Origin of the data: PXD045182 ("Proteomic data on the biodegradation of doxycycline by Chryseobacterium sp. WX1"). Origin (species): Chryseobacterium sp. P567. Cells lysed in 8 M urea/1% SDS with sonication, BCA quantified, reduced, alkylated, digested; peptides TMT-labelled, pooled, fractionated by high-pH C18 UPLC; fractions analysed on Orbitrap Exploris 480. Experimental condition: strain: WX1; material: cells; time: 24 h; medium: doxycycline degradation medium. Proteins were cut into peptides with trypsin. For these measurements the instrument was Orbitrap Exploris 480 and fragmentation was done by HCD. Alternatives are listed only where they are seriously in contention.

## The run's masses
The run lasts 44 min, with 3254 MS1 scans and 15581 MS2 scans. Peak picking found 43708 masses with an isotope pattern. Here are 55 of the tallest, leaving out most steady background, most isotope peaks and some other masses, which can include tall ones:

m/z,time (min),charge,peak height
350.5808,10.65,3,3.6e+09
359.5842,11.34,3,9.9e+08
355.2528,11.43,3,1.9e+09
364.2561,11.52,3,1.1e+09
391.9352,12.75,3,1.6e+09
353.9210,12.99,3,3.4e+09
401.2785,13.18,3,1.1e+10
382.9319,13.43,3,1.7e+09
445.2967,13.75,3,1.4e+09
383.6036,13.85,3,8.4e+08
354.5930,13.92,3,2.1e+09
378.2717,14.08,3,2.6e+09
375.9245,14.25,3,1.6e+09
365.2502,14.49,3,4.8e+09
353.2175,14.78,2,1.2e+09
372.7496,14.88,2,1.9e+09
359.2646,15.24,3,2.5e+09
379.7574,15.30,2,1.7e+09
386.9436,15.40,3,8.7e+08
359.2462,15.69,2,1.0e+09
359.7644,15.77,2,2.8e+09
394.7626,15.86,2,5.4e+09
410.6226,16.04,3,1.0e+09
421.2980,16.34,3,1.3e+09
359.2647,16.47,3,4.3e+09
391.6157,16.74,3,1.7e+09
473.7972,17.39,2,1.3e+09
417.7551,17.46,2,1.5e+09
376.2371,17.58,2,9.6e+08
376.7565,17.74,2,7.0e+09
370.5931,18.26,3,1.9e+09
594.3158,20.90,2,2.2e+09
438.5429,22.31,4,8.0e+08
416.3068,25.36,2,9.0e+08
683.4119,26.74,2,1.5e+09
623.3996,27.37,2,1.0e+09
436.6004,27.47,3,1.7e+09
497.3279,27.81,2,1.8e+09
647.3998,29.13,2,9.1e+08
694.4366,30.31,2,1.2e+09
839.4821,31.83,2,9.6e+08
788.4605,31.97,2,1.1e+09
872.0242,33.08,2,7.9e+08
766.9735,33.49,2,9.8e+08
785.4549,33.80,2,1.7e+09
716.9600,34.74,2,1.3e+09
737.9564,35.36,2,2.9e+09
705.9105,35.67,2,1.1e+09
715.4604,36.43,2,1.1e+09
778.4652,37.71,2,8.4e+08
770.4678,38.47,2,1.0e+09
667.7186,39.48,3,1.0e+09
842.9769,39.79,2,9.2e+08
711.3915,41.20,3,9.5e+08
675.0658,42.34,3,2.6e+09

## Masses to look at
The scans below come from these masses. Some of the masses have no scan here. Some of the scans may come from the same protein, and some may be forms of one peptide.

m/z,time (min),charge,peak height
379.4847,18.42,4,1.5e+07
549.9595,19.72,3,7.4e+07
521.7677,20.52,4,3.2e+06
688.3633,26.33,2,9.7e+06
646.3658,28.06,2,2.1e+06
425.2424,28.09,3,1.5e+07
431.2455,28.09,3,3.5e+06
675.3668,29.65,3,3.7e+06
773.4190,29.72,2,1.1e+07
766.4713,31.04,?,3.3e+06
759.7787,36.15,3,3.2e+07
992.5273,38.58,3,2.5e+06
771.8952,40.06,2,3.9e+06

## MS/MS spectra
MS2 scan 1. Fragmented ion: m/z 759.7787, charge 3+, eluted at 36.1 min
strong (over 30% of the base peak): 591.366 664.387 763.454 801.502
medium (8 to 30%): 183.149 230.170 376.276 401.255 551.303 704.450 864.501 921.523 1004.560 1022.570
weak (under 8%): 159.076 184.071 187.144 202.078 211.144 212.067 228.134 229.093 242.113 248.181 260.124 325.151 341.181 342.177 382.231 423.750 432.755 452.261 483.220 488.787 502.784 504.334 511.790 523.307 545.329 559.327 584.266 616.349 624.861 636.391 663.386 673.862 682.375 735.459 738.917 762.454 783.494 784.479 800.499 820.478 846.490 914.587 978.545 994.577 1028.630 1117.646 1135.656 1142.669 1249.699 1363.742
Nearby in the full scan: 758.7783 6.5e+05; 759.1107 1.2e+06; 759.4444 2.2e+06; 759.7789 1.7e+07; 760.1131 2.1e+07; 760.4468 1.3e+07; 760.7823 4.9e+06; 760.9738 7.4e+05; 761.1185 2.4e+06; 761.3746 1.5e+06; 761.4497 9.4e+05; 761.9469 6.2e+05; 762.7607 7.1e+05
Peak annotations: 376.28 [y1 +K(tmt)]; 504.33 [y2 +Q]; 591.37 [y3 +S]; 704.45 [y4 +I]; 801.50 [y5 +P]; 401.26 [y5 2+]; 914.59 [y6 +I]; 1028.63 [y7 +N]; 1142.67 [y8 +N]; 551.30 [b3 +(tmt)-GTY]; 664.39 [b4 +I]; 763.45 [b5 +V]; 864.50 [b6 +T]; 921.52 [b7 +G]; 1022.57 [b8 +T]; 1135.66 [b9 +I]; 1249.70 [b10 +N]; 1363.74 [b11 +N]; 783.49 [y5-H2O]; 784.48 [y5-NH3]; 846.49 [b6-H2O]; 1004.56 [b8-H2O]; 1117.65 [b9-H2O]; 523.31 [a3]; 636.39 [a4]; 735.46 [a5]; 994.58 [a8]; 159.08 [int(TG)]; 183.15 [int(IP-CO)]; 211.14 [int(IP)]; 228.13 [int(IN)]; 229.09 [int(NN)]; 242.11 [int(TGT-H2O)]; 260.12 [int(TGT)]; 342.18 [int(INN)]; 230.17 [intact tag]
Proposed peptide: (tmt)-GTYIVTGTINNIPISQK(tmt) 99%

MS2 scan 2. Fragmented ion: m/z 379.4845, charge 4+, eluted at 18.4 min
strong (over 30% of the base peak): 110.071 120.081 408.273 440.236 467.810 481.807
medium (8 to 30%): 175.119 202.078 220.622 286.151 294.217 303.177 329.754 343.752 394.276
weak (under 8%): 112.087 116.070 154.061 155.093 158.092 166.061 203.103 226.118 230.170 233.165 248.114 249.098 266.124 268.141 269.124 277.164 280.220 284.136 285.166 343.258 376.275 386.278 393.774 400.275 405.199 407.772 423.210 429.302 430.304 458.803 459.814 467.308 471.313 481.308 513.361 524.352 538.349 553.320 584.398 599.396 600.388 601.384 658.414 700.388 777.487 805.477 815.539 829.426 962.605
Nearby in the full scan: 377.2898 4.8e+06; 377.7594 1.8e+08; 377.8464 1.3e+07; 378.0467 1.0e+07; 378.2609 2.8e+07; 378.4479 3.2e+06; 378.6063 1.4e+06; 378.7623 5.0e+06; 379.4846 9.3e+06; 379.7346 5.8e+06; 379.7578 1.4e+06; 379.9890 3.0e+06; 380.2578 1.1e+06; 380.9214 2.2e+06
Peak annotations: 175.12 [y1 +R]; 303.18 [y2 +Q]; 440.24 [y3 +H]; 220.62 [y3 2+]; 553.32 [y4 +I]; 277.16 [y4 2+]; 700.39 [y5 +F]; 829.43 [y6 +E]; 294.22 [b1 2+ +(tmt)-K(tmt)]; 343.75 [b2 2+ +V]; 815.54 [b3 +E]; 408.27 [b3 2+]; 962.61 [b4 +F]; 481.81 [b4 2+]; 538.35 [b5 2+ +I]; 158.09 [y1-NH3]; 285.17 [y2-H2O]; 286.15 [y2-NH3]; 423.21 [y3-NH3]; 266.12 [int(HQ)]; 110.07 [imm(H)]; 112.09 [imm(R-NH3)]; 120.08 [imm(F)]; 230.17 [intact tag]
Proposed peptide: (tmt)-K(tmt)VEFIHQR 99%

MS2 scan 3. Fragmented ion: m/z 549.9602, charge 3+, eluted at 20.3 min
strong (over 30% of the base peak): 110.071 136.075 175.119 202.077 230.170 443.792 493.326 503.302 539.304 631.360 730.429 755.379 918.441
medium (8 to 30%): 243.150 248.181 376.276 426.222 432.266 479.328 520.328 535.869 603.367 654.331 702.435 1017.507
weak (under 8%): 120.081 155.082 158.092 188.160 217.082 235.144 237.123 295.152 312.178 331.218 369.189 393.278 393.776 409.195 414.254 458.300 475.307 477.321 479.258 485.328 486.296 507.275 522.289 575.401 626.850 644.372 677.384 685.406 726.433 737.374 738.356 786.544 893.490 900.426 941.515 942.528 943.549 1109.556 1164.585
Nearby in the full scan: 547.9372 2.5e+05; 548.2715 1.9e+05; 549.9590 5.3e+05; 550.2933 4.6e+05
Peak annotations: 175.12 [y1 +R]; 312.18 [y2 +H]; 426.22 [y3 +N]; 539.30 [y4 +L]; 654.33 [y5 +D]; 755.38 [y6 +T]; 918.44 [y7 +Y]; 1017.51 [y8 +V]; 331.22 [b1 +(tmt)-T]; 432.27 [b2 +T]; 503.30 [b3 +A]; 631.36 [b4 +Q]; 730.43 [b5 +V]; 893.49 [b6 +Y]; 1109.56 [b8 +TD]; 737.37 [b11 2+ +LNH]; 158.09 [y1-NH3]; 295.15 [y2-NH3]; 409.20 [y3-NH3]; 738.36 [y6-NH3]; 369.19 [y6-H2O 2+]; 900.43 [y7-H2O]; 414.25 [b2-H2O]; 475.31 [a3]; 603.37 [a4]; 702.44 [a5]; 217.08 [int(TD)]; 110.07 [imm(H)]; 136.08 [imm(Y)]; 230.17 [intact tag]
Proposed peptide: (tmt)-TTAQVYTDLNHR 99%

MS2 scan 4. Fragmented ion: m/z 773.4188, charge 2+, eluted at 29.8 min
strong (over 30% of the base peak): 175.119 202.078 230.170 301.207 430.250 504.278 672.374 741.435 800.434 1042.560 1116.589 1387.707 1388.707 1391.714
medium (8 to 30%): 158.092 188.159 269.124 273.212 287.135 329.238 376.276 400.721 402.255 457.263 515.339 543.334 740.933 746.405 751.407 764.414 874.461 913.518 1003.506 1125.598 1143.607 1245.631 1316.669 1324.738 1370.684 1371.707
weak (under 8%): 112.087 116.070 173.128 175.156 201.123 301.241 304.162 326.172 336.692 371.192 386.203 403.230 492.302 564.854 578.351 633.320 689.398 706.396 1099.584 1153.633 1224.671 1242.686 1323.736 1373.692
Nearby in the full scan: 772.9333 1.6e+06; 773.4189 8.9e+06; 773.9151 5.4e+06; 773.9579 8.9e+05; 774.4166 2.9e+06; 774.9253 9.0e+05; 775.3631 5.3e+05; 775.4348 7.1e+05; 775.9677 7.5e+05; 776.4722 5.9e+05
Peak annotations: 175.12 [y1 +R]; 304.16 [y2 +E]; 403.23 [y3 +V]; 504.28 [y4 +T]; 633.32 [y5 +E]; 746.41 [y6 +L]; 874.46 [y7 +Q]; 1003.51 [y8 +E]; 1116.59 [y9 +L]; 1245.63 [y10 +E]; 301.21 [b1 +(tmt)-A]; 430.25 [b2 +E]; 543.33 [b3 +L]; 672.37 [b4 +E]; 800.43 [b5 +Q]; 913.52 [b6 +L]; 1042.56 [b7 +E]; 1143.61 [b8 +T]; 1242.69 [b9 +V]; 1371.71 [b10 +E]; 158.09 [y1-NH3]; 287.14 [y2-NH3]; 386.20 [y3-NH3]; 1125.60 [b8-H2O]; 1224.67 [b9-H2O]; 273.21 [a1]; 402.26 [a2]; 515.34 [a3]; 764.41 [precursor-H2O 2+]; 173.13 [int(TV-CO)]; 201.12 [int(TV)]; 371.19 [int(LEQ)]; 112.09 [imm(R-NH3)]; 230.17 [intact tag]
Proposed peptide: (tmt)-AELEQLETVER 99%

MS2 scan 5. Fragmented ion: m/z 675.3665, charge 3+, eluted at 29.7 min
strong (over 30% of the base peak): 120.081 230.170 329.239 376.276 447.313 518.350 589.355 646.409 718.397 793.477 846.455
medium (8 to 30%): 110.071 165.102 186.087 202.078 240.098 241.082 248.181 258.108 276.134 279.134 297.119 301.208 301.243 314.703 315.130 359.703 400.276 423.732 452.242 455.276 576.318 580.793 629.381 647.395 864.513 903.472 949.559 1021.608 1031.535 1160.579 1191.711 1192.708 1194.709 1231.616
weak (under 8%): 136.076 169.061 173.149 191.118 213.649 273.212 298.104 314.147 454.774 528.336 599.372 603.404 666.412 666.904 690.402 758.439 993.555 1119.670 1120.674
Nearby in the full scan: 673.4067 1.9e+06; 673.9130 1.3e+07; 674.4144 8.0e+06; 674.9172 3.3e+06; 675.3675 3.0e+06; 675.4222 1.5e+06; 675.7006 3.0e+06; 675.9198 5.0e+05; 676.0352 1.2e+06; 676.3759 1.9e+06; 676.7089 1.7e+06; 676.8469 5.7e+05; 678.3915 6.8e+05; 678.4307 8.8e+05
Peak annotations: 376.28 [y1 +K(tmt)]; 447.31 [y2 +A]; 518.35 [y3 +A]; 646.41 [y4 +Q]; 793.48 [y5 +F]; 864.51 [y6 +A]; 993.56 [y7 +E]; 329.24 [b1 +(tmt)-V]; 589.36 [b3 +PY]; 718.40 [b4 +E]; 846.46 [b5 +Q]; 903.47 [b6 +G]; 1031.54 [b7 +Q]; 1160.58 [b8 +E]; 1231.62 [b9 +A]; 629.38 [y4-NH3]; 301.24 [a1]; 690.40 [a4]; 186.09 [int(QG)]; 240.10 [int(EQ-H2O)]; 258.11 [int(EQ)]; 276.13 [int(FQ)]; 297.12 [int(EQG-H2O)]; 314.15 [int(QGQ)]; 315.13 [int(EQG)]; 120.08 [imm(F)]; 136.08 [imm(Y)]; 230.17 [intact tag]
Proposed peptide: (tmt)-VPYEQGQEAFQAAK(tmt) 99%

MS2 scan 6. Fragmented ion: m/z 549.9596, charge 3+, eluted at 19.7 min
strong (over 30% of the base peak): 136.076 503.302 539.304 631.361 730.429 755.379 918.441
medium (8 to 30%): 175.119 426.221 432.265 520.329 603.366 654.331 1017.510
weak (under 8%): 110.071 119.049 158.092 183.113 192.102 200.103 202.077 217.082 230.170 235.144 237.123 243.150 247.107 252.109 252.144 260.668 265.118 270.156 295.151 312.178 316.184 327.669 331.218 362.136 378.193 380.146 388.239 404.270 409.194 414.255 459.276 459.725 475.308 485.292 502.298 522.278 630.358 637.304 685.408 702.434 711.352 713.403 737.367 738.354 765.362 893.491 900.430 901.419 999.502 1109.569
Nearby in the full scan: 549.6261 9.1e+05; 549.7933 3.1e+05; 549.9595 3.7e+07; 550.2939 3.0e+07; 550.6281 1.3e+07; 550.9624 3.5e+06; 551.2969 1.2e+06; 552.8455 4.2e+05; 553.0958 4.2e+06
The same precursor as scan 3. Shared peaks include that scan's y1, y2, y3, y4, y5, y6, y7 and y8.
Peak annotations: 175.12 [y1 +R]; 312.18 [y2 +H]; 426.22 [y3 +N]; 539.30 [y4 +L]; 270.16 [y4 2+]; 654.33 [y5 +D]; 327.67 [y5 2+]; 755.38 [y6 +T]; 378.19 [y6 2+]; 918.44 [y7 +Y]; 459.73 [y7 2+]; 1017.51 [y8 +V]; 331.22 [b1 +(tmt)-T]; 432.27 [b2 +T]; 503.30 [b3 +A]; 631.36 [b4 +Q]; 730.43 [b5 +V]; 893.49 [b6 +Y]; 1109.57 [b8 +TD]; 158.09 [y1-NH3]; 295.15 [y2-NH3]; 409.19 [y3-NH3]; 522.28 [y4-NH3]; 637.30 [y5-NH3]; 738.35 [y6-NH3]; 900.43 [y7-H2O]; 901.42 [y7-NH3]; 999.50 [y8-H2O]; 414.26 [b2-H2O]; 485.29 [b3-H2O]; 713.40 [b5-NH3]; 404.27 [a2]; 475.31 [a3]; 603.37 [a4]; 702.43 [a5]; 200.10 [int(AQ)]; 217.08 [int(TD)]; 237.12 [int(YT-CO)]; 247.11 [int(YT-H2O)]; 252.11 [int(NH)]; 265.12 [int(YT)]; 362.14 [int(YTD-H2O)]; 380.15 [int(YTD)]; 110.07 [imm(H)]; 136.08 [imm(Y)]; 230.17 [intact tag]
Proposed peptide: (tmt)-TTAQVYTDLNHR 99%

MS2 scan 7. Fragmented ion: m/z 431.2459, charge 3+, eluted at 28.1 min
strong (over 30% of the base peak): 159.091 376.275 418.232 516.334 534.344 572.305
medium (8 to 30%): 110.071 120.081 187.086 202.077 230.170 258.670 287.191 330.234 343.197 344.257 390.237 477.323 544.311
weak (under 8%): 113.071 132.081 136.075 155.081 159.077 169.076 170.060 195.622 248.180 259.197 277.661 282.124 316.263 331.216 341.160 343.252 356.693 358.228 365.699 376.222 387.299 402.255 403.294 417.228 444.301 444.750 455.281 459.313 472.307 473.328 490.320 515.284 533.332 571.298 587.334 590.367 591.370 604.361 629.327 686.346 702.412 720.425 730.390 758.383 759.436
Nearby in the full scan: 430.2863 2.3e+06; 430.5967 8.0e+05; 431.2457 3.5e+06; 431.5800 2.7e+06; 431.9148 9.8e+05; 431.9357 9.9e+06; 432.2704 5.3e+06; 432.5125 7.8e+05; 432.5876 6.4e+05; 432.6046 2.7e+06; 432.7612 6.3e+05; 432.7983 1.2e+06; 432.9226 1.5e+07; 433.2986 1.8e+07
Peak annotations: 376.28 [y1 +K(tmt)]; 477.32 [y2 +T]; 534.34 [y3 +G]; 720.43 [y4 +W]; 287.19 [b1 +(tmt)-G]; 418.23 [b2 +M]; 515.28 [b3 +P]; 572.31 [b4 +G]; 758.38 [b5 +W]; 459.31 [y2-H2O]; 516.33 [y3-H2O]; 258.67 [y3-H2O 2+]; 702.41 [y4-H2O]; 759.44 [y5-H2O]; 259.20 [a1]; 390.24 [a2]; 544.31 [a4]; 730.39 [a5]; 155.08 [int(PG)]; 159.08 [int(GT)]; 341.16 [int(PGW)]; 159.09 [imm(W)]; 230.17 [intact tag]
Proposed peptide: (tmt)-GMPGWGTK(tmt) 99%

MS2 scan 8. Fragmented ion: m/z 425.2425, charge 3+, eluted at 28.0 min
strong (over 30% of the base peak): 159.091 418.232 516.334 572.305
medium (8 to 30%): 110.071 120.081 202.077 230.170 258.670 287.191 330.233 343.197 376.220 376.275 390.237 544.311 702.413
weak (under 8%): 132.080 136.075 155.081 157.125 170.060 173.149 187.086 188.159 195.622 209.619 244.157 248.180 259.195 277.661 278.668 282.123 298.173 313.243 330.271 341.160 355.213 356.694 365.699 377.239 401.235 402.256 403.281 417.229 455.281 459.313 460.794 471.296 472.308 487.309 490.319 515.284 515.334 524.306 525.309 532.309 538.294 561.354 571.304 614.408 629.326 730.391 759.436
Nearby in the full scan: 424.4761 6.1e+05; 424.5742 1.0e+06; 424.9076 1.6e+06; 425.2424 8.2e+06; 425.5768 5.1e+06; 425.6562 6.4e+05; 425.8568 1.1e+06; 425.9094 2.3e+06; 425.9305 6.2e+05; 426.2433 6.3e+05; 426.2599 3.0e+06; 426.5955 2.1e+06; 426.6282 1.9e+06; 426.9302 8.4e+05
Against scan 7, the neutral mass is about 18.01 Da lighter. Shared peaks include scan 7's b1, b2, b3, b4 and y1. Shifted by that mass: that scan's y2 to 459.31, y3 to 516.33, y4 to 702.41.
Peak annotations: 376.28 [y1 +K(tmt)]; 459.31 [y2 +T(-h2o)]; 516.33 [y3 +G]; 258.67 [y3 2+]; 702.41 [y4 +W]; 759.44 [y5 +G]; 287.19 [b1 +(tmt)-G]; 418.23 [b2 +M]; 515.28 [b3 +P]; 572.31 [b4 +G]; 343.20 [y4-NH3 2+]; 259.20 [a1]; 390.24 [a2]; 544.31 [a4]; 155.08 [int(PG)]; 341.16 [int(PGW)]; 159.09 [imm(W)]; 230.17 [intact tag]
Proposed peptide: (tmt)-GMPGWGT(-h2o)K(tmt) 90%

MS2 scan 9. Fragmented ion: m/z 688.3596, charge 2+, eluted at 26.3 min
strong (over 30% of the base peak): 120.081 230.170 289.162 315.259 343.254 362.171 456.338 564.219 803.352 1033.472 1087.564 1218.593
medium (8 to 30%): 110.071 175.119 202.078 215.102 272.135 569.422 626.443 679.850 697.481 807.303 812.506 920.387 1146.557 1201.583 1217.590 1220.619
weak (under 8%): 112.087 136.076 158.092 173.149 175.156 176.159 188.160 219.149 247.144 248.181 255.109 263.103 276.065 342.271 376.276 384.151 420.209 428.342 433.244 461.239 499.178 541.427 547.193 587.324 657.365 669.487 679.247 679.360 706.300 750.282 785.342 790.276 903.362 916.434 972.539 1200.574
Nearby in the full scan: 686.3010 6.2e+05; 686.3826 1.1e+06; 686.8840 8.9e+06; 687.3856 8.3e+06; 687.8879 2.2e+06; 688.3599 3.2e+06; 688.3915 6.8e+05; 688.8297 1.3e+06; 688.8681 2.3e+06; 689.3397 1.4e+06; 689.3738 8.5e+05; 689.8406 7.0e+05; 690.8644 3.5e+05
Peak annotations: 175.12 [y1 +R]; 289.16 [y2 +N]; 564.22 [y4 +C(cam)D]; 679.25 [y5 +D]; 750.28 [y6 +A]; 807.30 [y7 +G]; 920.39 [y8 +L]; 1033.47 [y9 +I]; 343.25 [b1 +(tmt)-I]; 456.34 [b2 +I]; 569.42 [b3 +L]; 626.44 [b4 +G]; 697.48 [b5 +A]; 812.51 [b6 +D]; 972.54 [b7 +C(cam)]; 1087.56 [b8 +D]; 158.09 [y1-NH3]; 272.14 [y2-NH3]; 547.19 [y4-NH3]; 790.28 [y7-NH3]; 903.36 [y8-NH3]; 315.26 [a1]; 428.34 [a2]; 541.43 [a3]; 669.49 [a5]; 679.36 [precursor-H2O 2+]; 679.85 [precursor-NH3 2+]; 276.07 [int(DC(cam))]; 112.09 [imm(R-NH3)]; 230.17 [intact tag]
Proposed peptide: (tmt)-IILGADC(cam)DNR 90%

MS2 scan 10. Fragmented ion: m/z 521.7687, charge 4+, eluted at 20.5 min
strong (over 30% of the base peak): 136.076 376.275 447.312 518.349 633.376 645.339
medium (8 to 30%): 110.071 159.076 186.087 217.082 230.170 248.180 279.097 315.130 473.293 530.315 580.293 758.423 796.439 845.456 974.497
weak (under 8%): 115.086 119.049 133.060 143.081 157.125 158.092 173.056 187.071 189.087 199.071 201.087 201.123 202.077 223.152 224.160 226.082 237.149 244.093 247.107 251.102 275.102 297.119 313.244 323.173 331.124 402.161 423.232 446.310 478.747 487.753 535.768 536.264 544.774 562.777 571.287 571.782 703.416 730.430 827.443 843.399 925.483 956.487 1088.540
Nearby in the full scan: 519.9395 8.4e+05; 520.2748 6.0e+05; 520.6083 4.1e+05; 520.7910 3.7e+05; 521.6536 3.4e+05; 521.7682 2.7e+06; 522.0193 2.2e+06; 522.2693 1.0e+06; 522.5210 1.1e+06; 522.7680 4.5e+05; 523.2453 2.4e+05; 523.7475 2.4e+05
Peak annotations: 376.28 [y1 +K(tmt)]; 447.31 [y2 +A]; 224.16 [y2 2+]; 518.35 [y3 +A]; 633.38 [y4 +D]; 796.44 [y5 +Y]; 925.48 [y6 +E]; 473.29 [b2 +DK(tmt)]; 237.15 [b2 2+]; 530.32 [b3 +G]; 645.34 [b4 +D]; 323.17 [b4 2+]; 758.42 [b5 +L]; 845.46 [b6 +S]; 423.23 [b6 2+]; 974.50 [b7 +E]; 487.75 [b7 2+]; 1088.54 [b8 +N]; 544.77 [b8 2+]; 580.29 [b9 2+ +A]; 827.44 [b6-H2O]; 956.49 [b7-H2O]; 478.75 [b7-H2O 2+]; 535.77 [b8-H2O 2+]; 536.26 [b8-NH3 2+]; 571.29 [b9-H2O 2+]; 571.78 [b9-NH3 2+]; 730.43 [a5]; 115.09 [int(AA-CO)]; 143.08 [int(AA)]; 158.09 [int(NA-CO)]; 159.08 [int(DA-CO)]; 173.06 [int(GD)]; 186.09 [int(NA)]; 187.07 [int(DA)]; 189.09 [int(SE-CO)]; 199.07 [int(SE-H2O)]; 201.09 [int(AE)]; 201.12 [int(LS)]; 217.08 [int(SE)]; 226.08 [int(EN-H2O)]; 244.09 [int(EN)]; 251.10 [int(YD-CO)]; 279.10 [int(YD)]; 297.12 [int(ENA-H2O)]; 315.13 [int(ENA)]; 331.12 [int(SEN)]; 402.16 [int(SENA)]; 136.08 [imm(Y)]; 230.17 [intact tag]
Proposed peptide: DK(tmt)GDLSENAEYDAAK(tmt) 99%

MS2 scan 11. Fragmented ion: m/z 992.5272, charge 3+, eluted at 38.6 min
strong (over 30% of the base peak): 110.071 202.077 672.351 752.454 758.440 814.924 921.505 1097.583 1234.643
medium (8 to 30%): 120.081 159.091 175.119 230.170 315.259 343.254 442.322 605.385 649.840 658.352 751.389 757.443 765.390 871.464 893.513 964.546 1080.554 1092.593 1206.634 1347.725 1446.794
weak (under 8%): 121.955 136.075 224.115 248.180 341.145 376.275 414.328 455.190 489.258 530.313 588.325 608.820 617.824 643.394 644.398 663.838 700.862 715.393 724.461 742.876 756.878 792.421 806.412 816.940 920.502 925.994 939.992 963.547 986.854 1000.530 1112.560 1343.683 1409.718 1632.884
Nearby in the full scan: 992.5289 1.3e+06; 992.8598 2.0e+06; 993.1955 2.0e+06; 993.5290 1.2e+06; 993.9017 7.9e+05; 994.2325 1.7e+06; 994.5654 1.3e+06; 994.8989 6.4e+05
Peak annotations: 175.12 [y1 +R]; 489.26 [y3 +WQ]; 588.33 [y4 +V]; 1000.53 [y8]; 1097.58 [y9 +P]; 1234.64 [y10 +H]; 617.82 [y10 2+]; 1347.73 [y11 +L]; 1446.79 [y12 +V]; 1632.88 [y13 +W]; 816.94 [y13 2+]; 1112.56 [y18 2+]; 343.25 [b1 +(tmt)-L]; 442.32 [b2 +V]; 605.39 [b3 +Y]; 752.45 [b4 +F]; 963.55 [b6 +PN]; 1092.59 [b7 +E]; 1206.63 [b8 +N]; 1343.68 [b9 +H]; 672.35 [b9 2+]; 765.39 [b10 2+ +W]; 814.92 [b11 2+ +V]; 871.46 [b12 2+ +L]; 939.99 [b13 2+ +H]; 1080.55 [y9-NH3]; 715.39 [y12-NH3 2+]; 663.84 [b9-NH3 2+]; 756.88 [b10-NH3 2+]; 806.41 [b11-NH3 2+]; 315.26 [a1]; 414.33 [a2]; 724.46 [a4]; 986.85 [precursor-NH3 3+]; 341.15 [int(PNE)]; 455.19 [int(PNEN)]; 110.07 [imm(H)]; 120.08 [imm(F)]; 136.08 [imm(Y)]; 159.09 [imm(W)]; 230.17 [intact tag]
Proposed peptide: (tmt)-LVYFPNENHWVLHPQNGLVWQR 99%

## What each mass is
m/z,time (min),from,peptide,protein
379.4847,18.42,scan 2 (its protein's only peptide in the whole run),(tmt)-K(tmt)VEFIHQR,Uncharacterized protein (A0A4U8VU62) (rests on one peptide)
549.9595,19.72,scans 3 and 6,(tmt)-TTAQVYTDLNHR,S9 family peptidase (A0A411DME2)
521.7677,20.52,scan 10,DK(tmt)GDLSENAEYDAAK(tmt),greA
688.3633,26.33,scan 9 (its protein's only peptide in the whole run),(tmt)-IILGADC(cam)DNR,hisA (rests on one peptide)
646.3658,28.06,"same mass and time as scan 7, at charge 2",(tmt)-GMPGWGTK(tmt),S9 family peptidase (A0A411DME2)
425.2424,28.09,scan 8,(tmt)-GMPGWGT(-h2o)K(tmt),S9 family peptidase (A0A411DME2)
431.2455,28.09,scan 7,(tmt)-GMPGWGTK(tmt),S9 family peptidase (A0A411DME2)
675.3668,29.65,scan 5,(tmt)-VPYEQGQEAFQAAK(tmt),a variant or close relative of S9 family peptidase (A0A411DME2)
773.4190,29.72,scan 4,(tmt)-AELEQLETVER,greA
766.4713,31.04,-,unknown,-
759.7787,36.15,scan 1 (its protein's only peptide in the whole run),(tmt)-GTYIVTGTINNIPISQK(tmt),T9SS type A sorting domain-containing protein (A0A411DKH1) (rests on one peptide)
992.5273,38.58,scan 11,(tmt)-LVYFPNENHWVLHPQNGLVWQR,S9 family peptidase (A0A411DME2)
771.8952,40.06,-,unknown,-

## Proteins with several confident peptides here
- Scans 3, 5, 6, 7, 8 and 11: 4 peptides of S9 family peptidase (EU348_10170, A0A411DME2, Chryseobacterium indologenes) or of its close relatives.
- Scans 4 and 10: 2 peptides of Transcription elongation factor GreA (greA, A0A411DSR2, Chryseobacterium indologenes). These scans cover residues 15-25 and 37-51 of its 156 residues.